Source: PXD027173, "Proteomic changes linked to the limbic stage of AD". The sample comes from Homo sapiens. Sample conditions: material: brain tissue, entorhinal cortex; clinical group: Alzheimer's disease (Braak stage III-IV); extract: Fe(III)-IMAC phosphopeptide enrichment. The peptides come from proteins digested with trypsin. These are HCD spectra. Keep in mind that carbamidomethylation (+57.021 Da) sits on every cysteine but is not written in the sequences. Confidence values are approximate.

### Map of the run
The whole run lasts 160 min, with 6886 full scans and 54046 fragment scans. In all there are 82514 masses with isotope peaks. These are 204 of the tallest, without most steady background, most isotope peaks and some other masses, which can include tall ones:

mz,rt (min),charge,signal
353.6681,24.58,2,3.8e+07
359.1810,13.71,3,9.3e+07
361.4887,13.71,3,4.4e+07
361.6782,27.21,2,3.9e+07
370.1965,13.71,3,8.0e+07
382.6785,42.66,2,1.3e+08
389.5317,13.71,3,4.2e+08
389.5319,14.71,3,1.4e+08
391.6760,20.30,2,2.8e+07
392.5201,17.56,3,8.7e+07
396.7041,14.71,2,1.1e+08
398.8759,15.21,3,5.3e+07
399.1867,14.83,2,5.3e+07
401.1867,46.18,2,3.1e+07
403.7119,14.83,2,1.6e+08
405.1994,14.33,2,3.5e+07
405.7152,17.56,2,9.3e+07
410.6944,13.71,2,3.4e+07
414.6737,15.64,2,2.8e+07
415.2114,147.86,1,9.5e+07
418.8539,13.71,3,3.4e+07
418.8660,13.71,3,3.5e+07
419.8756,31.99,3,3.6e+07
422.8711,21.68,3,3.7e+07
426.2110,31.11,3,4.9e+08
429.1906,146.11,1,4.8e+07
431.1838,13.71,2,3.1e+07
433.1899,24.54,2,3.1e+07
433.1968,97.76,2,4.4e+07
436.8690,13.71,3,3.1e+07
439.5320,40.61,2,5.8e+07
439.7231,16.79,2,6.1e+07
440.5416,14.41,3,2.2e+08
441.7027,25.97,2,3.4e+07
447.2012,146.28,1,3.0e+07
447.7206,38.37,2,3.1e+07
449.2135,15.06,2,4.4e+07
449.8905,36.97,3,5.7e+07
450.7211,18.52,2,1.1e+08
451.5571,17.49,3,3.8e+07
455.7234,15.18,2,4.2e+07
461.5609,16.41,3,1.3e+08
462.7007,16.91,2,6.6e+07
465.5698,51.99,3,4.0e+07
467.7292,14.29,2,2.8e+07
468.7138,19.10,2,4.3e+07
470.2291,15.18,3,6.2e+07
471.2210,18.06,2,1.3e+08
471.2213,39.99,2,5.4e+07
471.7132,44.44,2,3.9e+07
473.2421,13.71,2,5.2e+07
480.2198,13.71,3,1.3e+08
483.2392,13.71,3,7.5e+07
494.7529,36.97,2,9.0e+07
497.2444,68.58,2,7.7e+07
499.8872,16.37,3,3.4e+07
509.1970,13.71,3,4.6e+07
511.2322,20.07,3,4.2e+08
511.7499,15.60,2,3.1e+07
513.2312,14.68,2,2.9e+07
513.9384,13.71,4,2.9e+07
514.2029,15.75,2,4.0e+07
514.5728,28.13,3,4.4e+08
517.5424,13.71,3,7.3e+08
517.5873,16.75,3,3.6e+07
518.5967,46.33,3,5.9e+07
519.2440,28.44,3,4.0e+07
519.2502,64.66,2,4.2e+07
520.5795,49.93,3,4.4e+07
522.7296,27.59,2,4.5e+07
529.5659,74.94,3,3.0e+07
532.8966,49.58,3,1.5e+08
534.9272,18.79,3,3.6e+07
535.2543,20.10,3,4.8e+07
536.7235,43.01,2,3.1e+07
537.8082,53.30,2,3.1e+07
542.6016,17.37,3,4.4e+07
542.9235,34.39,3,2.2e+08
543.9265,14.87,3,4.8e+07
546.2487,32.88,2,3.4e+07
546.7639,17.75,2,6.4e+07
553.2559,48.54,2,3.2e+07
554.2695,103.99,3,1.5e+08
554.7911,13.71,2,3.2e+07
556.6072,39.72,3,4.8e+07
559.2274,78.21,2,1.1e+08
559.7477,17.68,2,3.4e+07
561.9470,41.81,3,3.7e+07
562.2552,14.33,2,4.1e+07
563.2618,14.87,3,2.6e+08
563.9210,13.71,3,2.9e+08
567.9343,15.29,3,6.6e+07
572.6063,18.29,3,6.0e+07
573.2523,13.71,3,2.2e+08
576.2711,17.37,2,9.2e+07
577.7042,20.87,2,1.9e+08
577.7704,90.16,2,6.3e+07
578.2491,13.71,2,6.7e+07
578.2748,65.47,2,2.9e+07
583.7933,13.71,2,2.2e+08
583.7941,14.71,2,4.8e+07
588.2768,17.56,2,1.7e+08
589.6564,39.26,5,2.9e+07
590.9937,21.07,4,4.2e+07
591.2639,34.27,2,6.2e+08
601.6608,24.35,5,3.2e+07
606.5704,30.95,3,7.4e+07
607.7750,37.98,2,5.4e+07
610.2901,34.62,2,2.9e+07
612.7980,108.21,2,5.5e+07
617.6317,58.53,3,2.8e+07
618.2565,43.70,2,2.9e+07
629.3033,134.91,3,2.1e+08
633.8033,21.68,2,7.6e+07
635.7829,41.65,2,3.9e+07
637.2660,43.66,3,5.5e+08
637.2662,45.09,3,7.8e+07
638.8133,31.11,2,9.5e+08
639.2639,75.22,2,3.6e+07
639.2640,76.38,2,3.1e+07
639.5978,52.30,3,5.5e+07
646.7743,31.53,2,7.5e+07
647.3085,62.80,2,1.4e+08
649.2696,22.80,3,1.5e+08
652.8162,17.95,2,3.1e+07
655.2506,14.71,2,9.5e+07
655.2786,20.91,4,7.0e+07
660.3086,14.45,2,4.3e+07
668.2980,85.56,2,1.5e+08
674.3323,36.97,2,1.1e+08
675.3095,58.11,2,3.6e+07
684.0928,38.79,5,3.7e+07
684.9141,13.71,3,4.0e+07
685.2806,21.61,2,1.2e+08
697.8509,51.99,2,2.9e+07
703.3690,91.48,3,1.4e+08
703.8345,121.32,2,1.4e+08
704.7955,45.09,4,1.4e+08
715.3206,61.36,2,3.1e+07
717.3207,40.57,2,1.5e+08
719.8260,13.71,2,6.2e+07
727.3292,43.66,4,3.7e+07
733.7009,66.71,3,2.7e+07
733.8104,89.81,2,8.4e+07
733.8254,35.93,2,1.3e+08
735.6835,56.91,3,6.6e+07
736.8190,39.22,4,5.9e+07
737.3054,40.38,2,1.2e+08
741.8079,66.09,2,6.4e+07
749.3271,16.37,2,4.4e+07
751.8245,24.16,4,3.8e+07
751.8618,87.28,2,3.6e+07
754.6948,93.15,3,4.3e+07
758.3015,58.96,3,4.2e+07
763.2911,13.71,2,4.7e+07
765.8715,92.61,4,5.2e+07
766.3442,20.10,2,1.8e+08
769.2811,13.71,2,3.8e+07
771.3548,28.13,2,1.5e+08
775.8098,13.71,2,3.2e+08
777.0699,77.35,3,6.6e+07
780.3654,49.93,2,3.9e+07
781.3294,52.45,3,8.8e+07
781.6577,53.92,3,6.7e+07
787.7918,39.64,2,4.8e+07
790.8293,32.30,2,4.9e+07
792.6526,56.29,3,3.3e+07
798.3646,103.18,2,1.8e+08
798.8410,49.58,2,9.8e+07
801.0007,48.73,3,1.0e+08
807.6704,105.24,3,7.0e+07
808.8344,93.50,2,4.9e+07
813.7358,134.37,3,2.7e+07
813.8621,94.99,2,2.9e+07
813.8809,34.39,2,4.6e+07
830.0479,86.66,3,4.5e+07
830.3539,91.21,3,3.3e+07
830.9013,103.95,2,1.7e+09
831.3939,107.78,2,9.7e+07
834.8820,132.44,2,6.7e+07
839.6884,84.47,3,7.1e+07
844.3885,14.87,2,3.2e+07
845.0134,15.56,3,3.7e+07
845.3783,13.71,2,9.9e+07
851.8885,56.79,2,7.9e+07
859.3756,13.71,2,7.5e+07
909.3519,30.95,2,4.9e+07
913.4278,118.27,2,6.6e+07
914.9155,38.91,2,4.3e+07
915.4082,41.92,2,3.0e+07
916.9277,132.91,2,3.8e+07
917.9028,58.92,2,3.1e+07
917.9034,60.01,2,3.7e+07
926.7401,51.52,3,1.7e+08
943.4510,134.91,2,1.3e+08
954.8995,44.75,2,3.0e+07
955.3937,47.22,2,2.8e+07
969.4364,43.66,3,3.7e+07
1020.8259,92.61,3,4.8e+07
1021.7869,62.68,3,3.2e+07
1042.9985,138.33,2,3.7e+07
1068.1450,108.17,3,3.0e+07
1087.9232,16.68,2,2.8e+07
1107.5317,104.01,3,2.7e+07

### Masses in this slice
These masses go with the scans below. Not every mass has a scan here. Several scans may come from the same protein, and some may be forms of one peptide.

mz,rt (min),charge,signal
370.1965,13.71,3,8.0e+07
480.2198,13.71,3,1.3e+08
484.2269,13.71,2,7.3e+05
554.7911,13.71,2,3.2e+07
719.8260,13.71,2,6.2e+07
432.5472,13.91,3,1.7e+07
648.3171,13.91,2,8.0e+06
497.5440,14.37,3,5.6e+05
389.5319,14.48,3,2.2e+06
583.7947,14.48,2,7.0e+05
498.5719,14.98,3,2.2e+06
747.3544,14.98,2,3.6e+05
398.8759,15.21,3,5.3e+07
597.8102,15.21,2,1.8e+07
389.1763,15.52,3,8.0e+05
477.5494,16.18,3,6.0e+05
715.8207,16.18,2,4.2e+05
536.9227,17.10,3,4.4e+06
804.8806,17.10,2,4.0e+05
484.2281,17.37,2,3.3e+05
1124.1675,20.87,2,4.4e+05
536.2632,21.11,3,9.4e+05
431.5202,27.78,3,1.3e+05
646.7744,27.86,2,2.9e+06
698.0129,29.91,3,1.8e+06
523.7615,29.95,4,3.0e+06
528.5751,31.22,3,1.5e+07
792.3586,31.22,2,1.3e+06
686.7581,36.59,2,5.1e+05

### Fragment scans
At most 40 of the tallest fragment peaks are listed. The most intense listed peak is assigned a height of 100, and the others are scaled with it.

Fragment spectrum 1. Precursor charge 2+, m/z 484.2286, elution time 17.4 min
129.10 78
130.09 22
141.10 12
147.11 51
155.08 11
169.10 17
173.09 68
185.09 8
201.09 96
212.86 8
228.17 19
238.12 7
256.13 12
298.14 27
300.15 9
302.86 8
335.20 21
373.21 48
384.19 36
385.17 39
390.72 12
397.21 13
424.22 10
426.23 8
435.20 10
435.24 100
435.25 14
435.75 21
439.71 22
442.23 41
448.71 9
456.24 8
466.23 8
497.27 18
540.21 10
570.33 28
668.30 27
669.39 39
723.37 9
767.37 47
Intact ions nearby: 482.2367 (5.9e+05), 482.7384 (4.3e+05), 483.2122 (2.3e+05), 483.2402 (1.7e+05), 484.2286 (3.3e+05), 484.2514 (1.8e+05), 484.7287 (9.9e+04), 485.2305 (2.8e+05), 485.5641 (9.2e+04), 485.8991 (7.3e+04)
Ions assigned:
y1: 147.11
y3: 373.21
y4: 540.21
y5: 668.30
y6: 767.37
y6++: 384.19
y7++: 448.71
b2: 201.09
b3: 300.15
y1-H2O: 129.10
y1-NH3: 130.09
y4-H3PO4: 442.23
y5-H3PO4: 570.33
y6-H3PO4: 669.39
y6-H3PO4++: 335.20
y7-H2O++: 439.71
b5-H3PO4: 497.27
b7-H3PO4: 723.37
a2: 173.09
precursor-H3PO4++: 435.24
int(VK): 228.17
Best match: AEVKS[Phospho]PEK [99%]
From: Neurofilament heavy polypeptide (NEFH, P12036)

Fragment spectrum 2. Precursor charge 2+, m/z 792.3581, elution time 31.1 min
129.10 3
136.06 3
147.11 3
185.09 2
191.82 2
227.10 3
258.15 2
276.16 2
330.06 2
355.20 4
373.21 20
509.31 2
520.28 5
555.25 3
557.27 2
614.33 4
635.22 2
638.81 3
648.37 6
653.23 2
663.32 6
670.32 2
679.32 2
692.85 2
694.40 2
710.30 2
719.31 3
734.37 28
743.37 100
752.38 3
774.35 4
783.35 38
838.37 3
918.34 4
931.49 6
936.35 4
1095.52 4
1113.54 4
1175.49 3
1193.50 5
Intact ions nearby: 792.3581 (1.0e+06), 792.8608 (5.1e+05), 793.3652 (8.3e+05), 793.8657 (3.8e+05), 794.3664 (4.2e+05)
Ions assigned:
y1: 147.11
y2: 276.16
y3: 373.21
y4: 520.28
y5: 648.37
y8: 931.49
y11++: 663.32
b5: 653.23
b8: 936.35
b12++: 719.31
y1-H2O: 129.10
y2-H2O: 258.15
y3-H2O: 355.20
y11-H3PO4++: 614.33
b5-H3PO4: 555.25
b5-H2O: 635.22
b8-H3PO4: 838.37
b8-H2O: 918.34
b10-H3PO4: 1113.54
b10-H2O: 1193.50
b10-H3PO4++: 557.27
b12-H3PO4++: 670.32
b12-H2O++: 710.30
precursor-H3PO4++: 743.37
precursor-H2O++: 783.35
int(PE): 227.10
Best match: EEARS[Phospho]PADKFPEK [99%]
From: Neurofilament heavy polypeptide (NEFH, P12036)

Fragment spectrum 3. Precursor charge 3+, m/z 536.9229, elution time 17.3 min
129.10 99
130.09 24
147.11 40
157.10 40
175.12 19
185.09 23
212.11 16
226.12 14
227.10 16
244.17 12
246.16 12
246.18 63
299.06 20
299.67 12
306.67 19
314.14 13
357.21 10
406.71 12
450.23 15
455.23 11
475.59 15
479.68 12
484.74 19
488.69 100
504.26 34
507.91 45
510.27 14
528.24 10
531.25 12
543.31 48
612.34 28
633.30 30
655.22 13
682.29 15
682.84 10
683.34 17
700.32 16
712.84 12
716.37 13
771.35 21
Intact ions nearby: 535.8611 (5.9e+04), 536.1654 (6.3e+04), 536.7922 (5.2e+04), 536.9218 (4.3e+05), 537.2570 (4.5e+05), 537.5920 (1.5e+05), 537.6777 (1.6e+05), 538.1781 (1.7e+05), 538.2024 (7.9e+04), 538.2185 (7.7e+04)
Ions assigned:
y1: 147.11
y2: 246.18
y5: 543.31
y8++: 455.23
y12++: 712.84
y13+++: 507.91
b2: 185.09
b3: 314.14
b6: 700.32
b7: 771.35
b8++: 450.23
b12++: 682.29
y1-H2O: 129.10
y1-NH3: 130.09
y3-H2O: 357.21
y6-H3PO4: 612.34
y6-H3PO4++: 306.67
b9-H3PO4++: 484.74
b12-H3PO4++: 633.30
b13-H3PO4++: 682.84
a2: 157.10
precursor-H3PO4+++: 504.26
int(PE): 227.10
Best match: SPEKEEAKS[Phospho]PAEVK [99%]
From: Neurofilament heavy polypeptide (NEFH, P12036)

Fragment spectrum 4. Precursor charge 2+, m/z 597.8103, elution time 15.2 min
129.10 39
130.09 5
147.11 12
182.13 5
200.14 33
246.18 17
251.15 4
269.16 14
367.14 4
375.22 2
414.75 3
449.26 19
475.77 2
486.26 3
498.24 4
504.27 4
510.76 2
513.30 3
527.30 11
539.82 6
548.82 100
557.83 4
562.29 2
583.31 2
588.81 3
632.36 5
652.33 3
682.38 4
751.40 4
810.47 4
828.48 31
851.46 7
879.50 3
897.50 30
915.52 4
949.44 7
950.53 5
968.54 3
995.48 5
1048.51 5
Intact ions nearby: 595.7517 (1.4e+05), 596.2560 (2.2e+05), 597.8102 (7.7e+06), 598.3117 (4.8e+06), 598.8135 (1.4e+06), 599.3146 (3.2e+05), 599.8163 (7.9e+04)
Ions assigned:
y1: 147.11
y2: 246.18
y3: 375.22
y4: 504.27
y5: 632.36
y7: 828.48
y7++: 414.75
y8: 995.48
y8++: 498.24
y9++: 562.29
b2: 200.14
b3: 367.14
b8: 949.44
b9: 1048.51
y1-H2O: 129.10
y1-NH3: 130.09
y4-H2O: 486.26
y7-H2O: 810.47
y8-H3PO4: 897.50
y8-H3PO4++: 449.26
y9-H3PO4++: 513.30
b2-H2O: 182.13
b3-H3PO4: 269.16
b8-H3PO4: 851.46
b9-H3PO4: 950.53
b9-H3PO4++: 475.77
precursor-H3PO4++: 548.82
precursor-H2O++: 588.81
int(PVKEE): 583.31
int(PVKEEV): 682.38
Best match: AKS[Phospho]PVKEEVK [99%]
From: Neurofilament heavy polypeptide (NEFH, P12036)

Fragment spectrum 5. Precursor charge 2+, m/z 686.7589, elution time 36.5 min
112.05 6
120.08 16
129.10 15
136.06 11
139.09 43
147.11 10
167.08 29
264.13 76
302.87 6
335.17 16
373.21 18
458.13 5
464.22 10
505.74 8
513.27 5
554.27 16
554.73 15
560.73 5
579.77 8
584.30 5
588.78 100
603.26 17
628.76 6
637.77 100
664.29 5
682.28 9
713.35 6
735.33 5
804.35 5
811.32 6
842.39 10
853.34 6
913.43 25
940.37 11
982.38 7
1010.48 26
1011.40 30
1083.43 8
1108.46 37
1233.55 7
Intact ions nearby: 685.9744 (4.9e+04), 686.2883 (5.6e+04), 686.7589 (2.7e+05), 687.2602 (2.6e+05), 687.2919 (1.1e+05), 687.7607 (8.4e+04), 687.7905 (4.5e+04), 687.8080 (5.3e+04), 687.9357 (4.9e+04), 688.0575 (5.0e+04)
Ions assigned:
y1: 147.11
y3: 373.21
y6: 682.28
y7: 811.32
y8: 940.37
y9: 1011.40
y10: 1108.46
y10++: 554.73
y11++: 603.26
y1-H2O: 129.10
y5-H3PO4: 513.27
y6-H3PO4: 584.30
y7-H3PO4: 713.35
y8-H3PO4: 842.39
y9-H3PO4: 913.43
y10-H3PO4: 1010.48
y10-H3PO4++: 505.74
y11-H3PO4++: 554.27
b2-H3PO4: 167.08
b3-H3PO4: 264.13
b4-H3PO4: 335.17
b5-H3PO4: 464.22
b7-H3PO4: 664.29
b8-H3PO4: 735.33
precursor-H3PO4++: 637.77
Best match: S[Phospho]PPAEEAAS[Phospho]PEK [99%]
From: Neurofilament heavy polypeptide (NEFH, P12036)

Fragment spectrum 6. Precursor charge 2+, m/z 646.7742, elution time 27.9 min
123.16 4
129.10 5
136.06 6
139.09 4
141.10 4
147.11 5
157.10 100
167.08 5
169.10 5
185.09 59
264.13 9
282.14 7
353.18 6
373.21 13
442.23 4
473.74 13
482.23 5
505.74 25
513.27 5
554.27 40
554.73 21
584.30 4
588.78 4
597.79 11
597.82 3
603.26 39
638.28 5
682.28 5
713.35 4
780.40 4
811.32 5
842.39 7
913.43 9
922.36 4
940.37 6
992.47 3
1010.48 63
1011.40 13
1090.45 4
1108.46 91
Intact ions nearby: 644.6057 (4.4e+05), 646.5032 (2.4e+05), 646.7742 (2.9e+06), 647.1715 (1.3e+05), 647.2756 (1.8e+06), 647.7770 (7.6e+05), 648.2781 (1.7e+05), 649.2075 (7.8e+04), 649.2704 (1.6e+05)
Against scan 5, this peptide measures about 79.97 Da lighter. The peaks in common include that scan's y3, y6, y7, y8, y9, y10, y10++ and y11++.
Ions assigned:
y1: 147.11
y3: 373.21
y6: 682.28
y7: 811.32
y8: 940.37
y9: 1011.40
y10: 1108.46
y10++: 554.73
y11++: 603.26
b2: 185.09
b3: 282.14
b4: 353.18
b5: 482.23
y1-H2O: 129.10
y4-H3PO4: 442.23
y5-H3PO4: 513.27
y6-H3PO4: 584.30
y7-H3PO4: 713.35
y8-H3PO4: 842.39
y8-H2O: 922.36
y9-H3PO4: 913.43
y10-H3PO4: 1010.48
y10-H2O: 1090.45
y10-H3PO4++: 505.74
y11-H3PO4++: 554.27
b2-H2O: 167.08
b3-H2O: 264.13
a2: 157.10
precursor-H3PO4++: 597.79
int(PA-CO): 141.10
int(PA): 169.10
Best match: SPPAEEAAS[Phospho]PEK [99%]
From: Neurofilament heavy polypeptide (NEFH, P12036)

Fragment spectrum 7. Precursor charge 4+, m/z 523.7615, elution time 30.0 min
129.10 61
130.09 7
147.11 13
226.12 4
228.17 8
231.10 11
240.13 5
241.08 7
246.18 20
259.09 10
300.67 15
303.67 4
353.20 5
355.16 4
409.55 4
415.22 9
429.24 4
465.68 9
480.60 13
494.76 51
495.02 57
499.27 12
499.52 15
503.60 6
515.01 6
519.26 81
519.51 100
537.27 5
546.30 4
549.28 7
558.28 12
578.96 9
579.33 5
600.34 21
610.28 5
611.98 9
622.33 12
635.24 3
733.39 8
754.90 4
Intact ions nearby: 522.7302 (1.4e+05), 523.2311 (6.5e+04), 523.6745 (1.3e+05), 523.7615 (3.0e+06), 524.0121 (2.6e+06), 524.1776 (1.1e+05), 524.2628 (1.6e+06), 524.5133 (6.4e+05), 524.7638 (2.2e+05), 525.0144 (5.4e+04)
Ions assigned:
y1: 147.11
y2: 246.18
y5: 600.34
y5++: 300.67
y7++: 429.24
y9++: 558.28
y10++: 622.33
y10+++: 415.22
y12+++: 480.60
y14+++: 578.96
y15+++: 611.98
b2: 259.09
y1-H2O: 129.10
y1-NH3: 130.09
y2-H2O: 228.17
y9-H2O++: 549.28
y13-H3PO4++: 754.90
b2-H2O: 241.08
b5-H2O: 635.24
a2: 231.10
precursor-H3PO4++++: 499.27
precursor-H2O++++: 519.26
precursor-NH3++++: 519.51
int(PQ): 226.12
int(PQE): 355.16
precursor-H3PO4++++ 13C: 499.52
Best match: EEVKS[Phospho]PVKEEEKPQEVK [99%]
From: Neurofilament heavy polypeptide (NEFH, P12036)

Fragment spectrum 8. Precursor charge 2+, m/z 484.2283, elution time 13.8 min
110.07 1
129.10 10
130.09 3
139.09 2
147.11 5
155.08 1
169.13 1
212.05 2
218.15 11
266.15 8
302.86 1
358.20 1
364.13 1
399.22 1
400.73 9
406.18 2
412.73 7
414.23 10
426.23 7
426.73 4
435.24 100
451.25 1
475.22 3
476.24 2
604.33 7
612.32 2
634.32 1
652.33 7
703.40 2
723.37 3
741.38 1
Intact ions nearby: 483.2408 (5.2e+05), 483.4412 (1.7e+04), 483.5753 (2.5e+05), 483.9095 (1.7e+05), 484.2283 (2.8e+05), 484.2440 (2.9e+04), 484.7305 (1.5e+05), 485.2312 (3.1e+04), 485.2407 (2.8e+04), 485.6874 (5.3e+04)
Ions assigned:
y1: 147.11
y2: 218.15
y4: 476.24
y5: 604.33
y6: 703.40
y7++: 400.73
b3: 364.13
y1-H2O: 129.10
y1-NH3: 130.09
b3-H3PO4: 266.15
b6-H3PO4: 652.33
b7-H3PO4: 723.37
precursor-H3PO4++: 435.24
precursor-H2O++: 475.22
Best match: S[Phospho]PVKEEAK [98%]
From: Neurofilament heavy polypeptide (NEFH, P12036)

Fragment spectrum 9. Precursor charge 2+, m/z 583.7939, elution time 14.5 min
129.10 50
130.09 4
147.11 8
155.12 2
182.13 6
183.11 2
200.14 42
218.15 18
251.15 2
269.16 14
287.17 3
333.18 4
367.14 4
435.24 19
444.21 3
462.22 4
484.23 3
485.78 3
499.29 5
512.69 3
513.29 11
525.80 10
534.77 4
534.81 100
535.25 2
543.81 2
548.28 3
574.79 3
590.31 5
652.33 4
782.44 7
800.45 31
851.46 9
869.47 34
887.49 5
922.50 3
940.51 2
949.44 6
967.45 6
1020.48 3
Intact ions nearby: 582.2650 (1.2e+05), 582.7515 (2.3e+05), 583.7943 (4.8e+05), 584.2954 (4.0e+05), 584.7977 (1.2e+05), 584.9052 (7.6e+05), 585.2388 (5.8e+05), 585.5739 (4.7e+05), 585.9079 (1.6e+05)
Ions assigned:
y1: 147.11
y2: 218.15
y3: 333.18
y4: 462.22
y5: 590.31
y7: 800.45
y8: 967.45
y8++: 484.23
y9++: 548.28
b2: 200.14
b3: 367.14
b8: 949.44
b9: 1020.48
y1-H2O: 129.10
y1-NH3: 130.09
y4-H2O: 444.21
y7-H2O: 782.44
y8-H3PO4: 869.47
y8-H3PO4++: 435.24
y9-H3PO4++: 499.29
b2-H2O: 182.13
b2-NH3: 183.11
b3-H3PO4: 269.16
b8-H3PO4: 851.46
b9-H3PO4: 922.50
precursor-H3PO4++: 534.81
precursor-H2O++: 574.79
Best match: AKS[Phospho]PLKEDAK [99%]
From: Neurofilament heavy polypeptide (NEFH, P12036)

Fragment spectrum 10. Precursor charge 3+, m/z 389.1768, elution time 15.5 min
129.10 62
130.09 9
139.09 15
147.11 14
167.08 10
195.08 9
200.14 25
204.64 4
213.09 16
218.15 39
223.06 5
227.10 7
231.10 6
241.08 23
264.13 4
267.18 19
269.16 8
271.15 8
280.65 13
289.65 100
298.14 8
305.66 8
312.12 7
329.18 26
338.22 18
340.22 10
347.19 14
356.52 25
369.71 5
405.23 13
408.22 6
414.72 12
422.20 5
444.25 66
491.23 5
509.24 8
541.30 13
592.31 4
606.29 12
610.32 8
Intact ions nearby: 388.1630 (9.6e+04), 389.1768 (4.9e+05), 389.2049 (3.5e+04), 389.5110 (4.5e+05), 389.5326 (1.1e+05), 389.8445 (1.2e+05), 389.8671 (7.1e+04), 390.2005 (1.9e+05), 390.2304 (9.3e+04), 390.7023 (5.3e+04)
Ions assigned:
y1: 147.11
y2: 218.15
y3: 347.19
y4: 444.25
y5: 541.30
y5++: 271.15
y1-H2O: 129.10
y1-NH3: 130.09
y2-H2O: 200.14
y3-H2O: 329.18
y6-H3PO4: 610.32
y6-H3PO4++: 305.66
y7-H3PO4++: 369.71
y8-H3PO4++: 405.23
b2-H2O: 241.08
b3-H2O: 312.12
a2: 231.10
int(PEA): 298.14
Best match: EEAKS[Phospho]PPEAK [99%]
From: Neurofilament heavy polypeptide (NEFH, P12036)

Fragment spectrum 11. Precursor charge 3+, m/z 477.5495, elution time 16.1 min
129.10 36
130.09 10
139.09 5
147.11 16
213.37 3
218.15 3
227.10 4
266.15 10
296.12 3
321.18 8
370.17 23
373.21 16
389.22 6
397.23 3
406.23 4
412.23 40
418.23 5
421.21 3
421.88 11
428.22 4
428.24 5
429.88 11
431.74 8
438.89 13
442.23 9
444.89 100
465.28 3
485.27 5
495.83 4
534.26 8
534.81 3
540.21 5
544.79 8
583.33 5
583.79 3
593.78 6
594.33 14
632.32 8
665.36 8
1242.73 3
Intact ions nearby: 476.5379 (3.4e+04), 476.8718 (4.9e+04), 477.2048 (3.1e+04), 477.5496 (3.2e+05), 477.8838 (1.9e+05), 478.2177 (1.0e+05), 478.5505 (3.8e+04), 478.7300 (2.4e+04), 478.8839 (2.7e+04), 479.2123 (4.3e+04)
Ions assigned:
y1: 147.11
y3: 373.21
y4: 540.21
y6++: 370.17
y9++: 534.26
y10++: 583.79
y11++: 632.32
y11+++: 421.88
y1-H2O: 129.10
y1-NH3: 130.09
y4-H3PO4: 442.23
y6-H3PO4++: 321.18
y9-H3PO4++: 485.27
y10-H3PO4++: 534.81
y11-H3PO4++: 583.33
b3-H3PO4: 266.15
b5-H3PO4: 465.28
b6-H3PO4: 594.33
b7-H3PO4: 665.36
b8-H3PO4++: 397.23
b11-H3PO4++: 593.78
precursor-H3PO4+++: 444.89
int(PE): 227.10
Best match: S[Phospho]PVKAEAKS[Phospho]PEK [99%]
From: Neurofilament heavy polypeptide (NEFH, P12036)

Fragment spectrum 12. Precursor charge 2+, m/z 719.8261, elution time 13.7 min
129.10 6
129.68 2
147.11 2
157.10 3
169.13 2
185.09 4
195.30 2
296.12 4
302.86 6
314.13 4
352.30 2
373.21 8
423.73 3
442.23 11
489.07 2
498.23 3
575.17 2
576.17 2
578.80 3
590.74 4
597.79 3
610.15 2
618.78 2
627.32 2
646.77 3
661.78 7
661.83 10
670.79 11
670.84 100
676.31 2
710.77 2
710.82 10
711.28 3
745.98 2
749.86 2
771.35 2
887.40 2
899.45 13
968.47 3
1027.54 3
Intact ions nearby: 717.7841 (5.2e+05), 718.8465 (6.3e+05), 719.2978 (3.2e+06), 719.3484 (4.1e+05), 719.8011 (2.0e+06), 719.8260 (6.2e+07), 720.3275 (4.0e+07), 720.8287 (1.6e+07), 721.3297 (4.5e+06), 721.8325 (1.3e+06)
Ions assigned:
y1: 147.11
y3: 373.21
y11++: 676.31
b2: 185.09
b3: 314.13
b4: 442.23
b7: 771.35
b8: 899.45
b11++: 646.77
y1-H2O: 129.10
y9-H3PO4: 1027.54
y10-H3PO4++: 578.80
y10-H2O++: 618.78
y11-H3PO4++: 627.32
b3-H2O: 296.12
b9-H3PO4: 968.47
b11-H3PO4++: 597.79
a2: 157.10
precursor-H3PO4++: 670.84
precursor-H2O++: 710.82
Best match: SPEKEEAKS[Phospho]PEK [99%]
From: Neurofilament heavy polypeptide (NEFH, P12036)

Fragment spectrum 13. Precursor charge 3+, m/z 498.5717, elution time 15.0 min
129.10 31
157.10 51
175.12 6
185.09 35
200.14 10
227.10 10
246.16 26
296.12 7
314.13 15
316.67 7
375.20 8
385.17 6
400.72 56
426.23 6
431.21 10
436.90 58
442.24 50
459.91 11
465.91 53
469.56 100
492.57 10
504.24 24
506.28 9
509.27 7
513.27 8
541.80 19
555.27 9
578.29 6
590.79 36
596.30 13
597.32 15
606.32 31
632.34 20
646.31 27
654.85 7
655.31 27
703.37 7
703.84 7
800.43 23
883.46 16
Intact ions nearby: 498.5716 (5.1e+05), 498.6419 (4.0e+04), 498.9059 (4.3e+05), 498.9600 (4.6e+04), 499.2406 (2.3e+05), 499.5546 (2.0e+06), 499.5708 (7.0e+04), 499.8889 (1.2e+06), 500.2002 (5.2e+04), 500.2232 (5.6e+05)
Ions assigned:
y1: 175.12
y2: 246.16
y3: 375.20
y4: 504.24
y5: 632.34
y5++: 316.67
y6: 703.37
y7: 800.43
y7++: 400.72
y9++: 555.27
y10++: 590.79
y11++: 655.31
y12++: 703.84
y12+++: 469.56
b2: 185.09
b3: 314.13
b4: 385.17
b5: 513.27
y8-H3PO4: 883.46
y8-H3PO4++: 442.24
y9-H3PO4++: 506.28
y10-H3PO4++: 541.80
y11-H3PO4++: 606.32
y11-H2O++: 646.31
y12-H3PO4++: 654.85
b3-H2O: 296.12
b6-H3PO4: 596.30
a2: 157.10
precursor-H3PO4+++: 465.91
precursor-H2O+++: 492.57
int(AK): 200.14
int(PE): 227.10
int(PEAK): 426.23
Best match: SPEAKT[Phospho]PAKEEAR [99%]
From: Neurofilament heavy polypeptide (NEFH, P12036)

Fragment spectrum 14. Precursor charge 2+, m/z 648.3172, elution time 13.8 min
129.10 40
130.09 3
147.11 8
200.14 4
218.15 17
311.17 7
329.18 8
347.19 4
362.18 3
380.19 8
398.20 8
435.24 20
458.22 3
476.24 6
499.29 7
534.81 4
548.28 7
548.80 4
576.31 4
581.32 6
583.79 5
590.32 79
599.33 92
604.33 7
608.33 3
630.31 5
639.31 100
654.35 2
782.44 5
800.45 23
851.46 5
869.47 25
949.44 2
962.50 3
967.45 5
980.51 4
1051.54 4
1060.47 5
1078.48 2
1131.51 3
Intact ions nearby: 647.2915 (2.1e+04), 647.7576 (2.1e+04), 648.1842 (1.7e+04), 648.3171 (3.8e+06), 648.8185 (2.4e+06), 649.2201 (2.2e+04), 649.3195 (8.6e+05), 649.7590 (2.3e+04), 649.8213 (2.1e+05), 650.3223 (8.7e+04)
Relative to scan 8, the neutral mass is about 328.18 Da heavier. Shared peaks include scan 8's y1, y2, y4 and y5.
Ions assigned:
y1: 147.11
y2: 218.15
y3: 347.19
y4: 476.24
y5: 604.33
y7: 800.45
y8: 967.45
y9++: 548.28
y10++: 583.79
b3: 329.18
b8: 949.44
b9: 1078.48
y1-H2O: 129.10
y1-NH3: 130.09
y2-H2O: 200.14
y4-H2O: 458.22
y7-H2O: 782.44
y8-H3PO4: 869.47
y8-H3PO4++: 435.24
y9-H3PO4++: 499.29
y10-H3PO4++: 534.81
b3-H2O: 311.17
b4-H3PO4: 398.20
b8-H3PO4: 851.46
b9-H3PO4: 980.51
b9-H2O: 1060.47
b10-H3PO4: 1051.54
b10-H2O: 1131.51
precursor-H3PO4++: 599.33
precursor-H2O++: 639.31
int(PVKEEA): 654.35
Best match: EAKS[Phospho]PVKEEAK [99%]
From: Neurofilament heavy polypeptide (NEFH, P12036)

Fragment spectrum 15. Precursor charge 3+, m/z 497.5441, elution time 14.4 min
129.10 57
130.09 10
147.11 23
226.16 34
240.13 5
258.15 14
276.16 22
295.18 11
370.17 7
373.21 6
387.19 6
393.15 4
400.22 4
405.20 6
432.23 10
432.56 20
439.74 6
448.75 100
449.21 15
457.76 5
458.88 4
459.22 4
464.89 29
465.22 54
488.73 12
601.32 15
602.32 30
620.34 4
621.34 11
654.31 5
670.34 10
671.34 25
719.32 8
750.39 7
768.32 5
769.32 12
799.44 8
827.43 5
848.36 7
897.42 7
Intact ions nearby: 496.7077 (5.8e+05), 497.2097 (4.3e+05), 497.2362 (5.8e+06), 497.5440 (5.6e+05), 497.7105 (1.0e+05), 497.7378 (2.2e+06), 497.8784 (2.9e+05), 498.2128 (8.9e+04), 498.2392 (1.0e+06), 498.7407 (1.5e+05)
Ions assigned:
y1: 147.11
y2: 276.16
y3: 373.21
y6++: 370.17
y1-H2O: 129.10
y1-NH3: 130.09
y2-H2O: 258.15
b6-H3PO4: 654.31
precursor-H3PO4+++: 464.89
Best match: S[Phospho]PTKEEAKS[Phospho]PEK [80%] / SPT[Phospho]KEEAKS[Phospho]PEK [10%]
The fragments leave the site open.
From: Neurofilament heavy polypeptide (NEFH, P12036)

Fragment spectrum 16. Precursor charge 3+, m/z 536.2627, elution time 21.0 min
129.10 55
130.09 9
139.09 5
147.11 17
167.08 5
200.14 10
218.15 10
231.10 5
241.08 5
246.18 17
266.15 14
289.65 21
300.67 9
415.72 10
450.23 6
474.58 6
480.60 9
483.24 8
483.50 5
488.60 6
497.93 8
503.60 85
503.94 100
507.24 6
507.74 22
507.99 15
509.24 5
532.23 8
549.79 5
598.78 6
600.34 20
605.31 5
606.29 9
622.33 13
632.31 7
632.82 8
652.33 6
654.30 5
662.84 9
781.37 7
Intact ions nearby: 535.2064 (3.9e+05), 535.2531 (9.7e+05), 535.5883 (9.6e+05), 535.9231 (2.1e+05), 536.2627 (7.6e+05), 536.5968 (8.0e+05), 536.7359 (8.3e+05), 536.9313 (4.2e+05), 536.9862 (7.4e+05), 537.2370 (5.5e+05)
Against scan 7, this peptide measures about 485.25 Da lighter. Shared peaks include scan 7's y1, y2, y5, y5++, y10++ and y12+++.
Ions assigned:
y1: 147.11
y2: 246.18
y5: 600.34
y5++: 300.67
y10++: 622.33
y12+++: 480.60
y1-H2O: 129.10
y1-NH3: 130.09
b2-H3PO4: 167.08
b3-H3PO4: 266.15
b6-H3PO4: 652.33
b7-H3PO4: 781.37
b11-H3PO4++: 632.31
precursor-H3PO4+++: 503.60
precursor-H3PO4+++ 13C: 503.94
b11-H3PO4++ 13C: 632.82
Best match: S[Phospho]PVKEEEKPQEVK [99%]
From: Neurofilament heavy polypeptide (NEFH, P12036)

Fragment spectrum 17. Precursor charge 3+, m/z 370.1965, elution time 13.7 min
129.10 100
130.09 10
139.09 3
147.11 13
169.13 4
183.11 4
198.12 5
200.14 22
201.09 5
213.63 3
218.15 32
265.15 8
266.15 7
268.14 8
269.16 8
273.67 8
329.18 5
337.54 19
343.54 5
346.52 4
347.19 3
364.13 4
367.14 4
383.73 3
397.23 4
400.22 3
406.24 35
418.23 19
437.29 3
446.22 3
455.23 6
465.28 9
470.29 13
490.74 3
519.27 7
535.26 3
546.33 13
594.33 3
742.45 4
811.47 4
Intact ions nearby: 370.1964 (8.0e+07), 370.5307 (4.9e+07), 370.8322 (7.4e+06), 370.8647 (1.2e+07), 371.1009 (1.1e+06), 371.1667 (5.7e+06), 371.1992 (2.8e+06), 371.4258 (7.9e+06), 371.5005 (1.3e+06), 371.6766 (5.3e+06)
Ions assigned:
y1: 147.11
y2: 218.15
y3: 347.19
y4: 418.23
y5: 546.33
y5++: 273.67
y7: 742.45
y8++: 455.23
y9++: 519.27
y9+++: 346.52
b2: 200.14
b3: 367.14
b8++: 446.22
y1-H2O: 129.10
y1-NH3: 130.09
y3-H2O: 329.18
y4-H2O: 400.22
y5-NH3++: 265.15
y8-H3PO4: 811.47
y8-H3PO4++: 406.24
y9-H3PO4++: 470.29
b2-NH3: 183.11
b3-H3PO4: 269.16
b5-H3PO4: 465.28
b8-H3PO4++: 397.23
precursor-H3PO4+++: 337.54
int(AE): 201.09
int(S[Phospho]PV): 364.13
Best match: AKS[Phospho]PVKAEAK [99%]
From: Neurofilament heavy polypeptide (NEFH, P12036)

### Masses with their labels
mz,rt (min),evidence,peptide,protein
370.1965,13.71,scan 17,AKS[Phospho]PVKAEAK,NEFH
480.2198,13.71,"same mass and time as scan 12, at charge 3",SPEKEEAKS[Phospho]PEK,NEFH
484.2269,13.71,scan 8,S[Phospho]PVKEEAK,NEFH
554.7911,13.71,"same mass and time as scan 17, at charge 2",AKS[Phospho]PVKAEAK,NEFH
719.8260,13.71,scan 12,SPEKEEAKS[Phospho]PEK,NEFH
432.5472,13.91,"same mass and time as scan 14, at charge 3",EAKS[Phospho]PVKEEAK,NEFH
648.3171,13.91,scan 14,EAKS[Phospho]PVKEEAK,NEFH
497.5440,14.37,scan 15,S[Phospho]PTKEEAKS[Phospho]PEK (site uncertain),NEFH
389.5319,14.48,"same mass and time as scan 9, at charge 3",AKS[Phospho]PLKEDAK,NEFH
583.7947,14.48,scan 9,AKS[Phospho]PLKEDAK,NEFH
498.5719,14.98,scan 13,SPEAKT[Phospho]PAKEEAR,NEFH
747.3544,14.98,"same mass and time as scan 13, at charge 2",SPEAKT[Phospho]PAKEEAR,NEFH
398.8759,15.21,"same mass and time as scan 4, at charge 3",AKS[Phospho]PVKEEVK,NEFH
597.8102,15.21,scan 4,AKS[Phospho]PVKEEVK,NEFH
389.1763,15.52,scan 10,EEAKS[Phospho]PPEAK,NEFH
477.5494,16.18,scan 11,S[Phospho]PVKAEAKS[Phospho]PEK,NEFH
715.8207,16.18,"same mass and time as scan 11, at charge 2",S[Phospho]PVKAEAKS[Phospho]PEK,NEFH
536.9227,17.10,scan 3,SPEKEEAKS[Phospho]PAEVK,NEFH
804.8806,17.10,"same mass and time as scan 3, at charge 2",SPEKEEAKS[Phospho]PAEVK,NEFH
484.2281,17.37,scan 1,AEVKS[Phospho]PEK,NEFH
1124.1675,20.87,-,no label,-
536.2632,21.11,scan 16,S[Phospho]PVKEEEKPQEVK,NEFH
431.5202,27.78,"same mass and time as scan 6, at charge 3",SPPAEEAAS[Phospho]PEK,NEFH
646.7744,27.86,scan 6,SPPAEEAAS[Phospho]PEK,NEFH
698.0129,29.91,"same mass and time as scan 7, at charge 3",EEVKS[Phospho]PVKEEEKPQEVK,NEFH
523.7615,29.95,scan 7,EEVKS[Phospho]PVKEEEKPQEVK,NEFH
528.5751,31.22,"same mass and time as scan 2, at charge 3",EEARS[Phospho]PADKFPEK,NEFH
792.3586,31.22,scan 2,EEARS[Phospho]PADKFPEK,NEFH
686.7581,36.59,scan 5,S[Phospho]PPAEEAAS[Phospho]PEK,NEFH

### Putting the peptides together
- Scans 1, 2, 3, 4, 5, 6, 7, 8, 9, 10, 11, 12, 13, 14, 15, 16 and 17: 16 peptides of Neurofilament heavy polypeptide (NEFH, P12036). These scans cover residues 503-525, 532-549, 556-565, 640-651, 654-679, 763-794, 799-808 and 818-834 of its 1020 residues.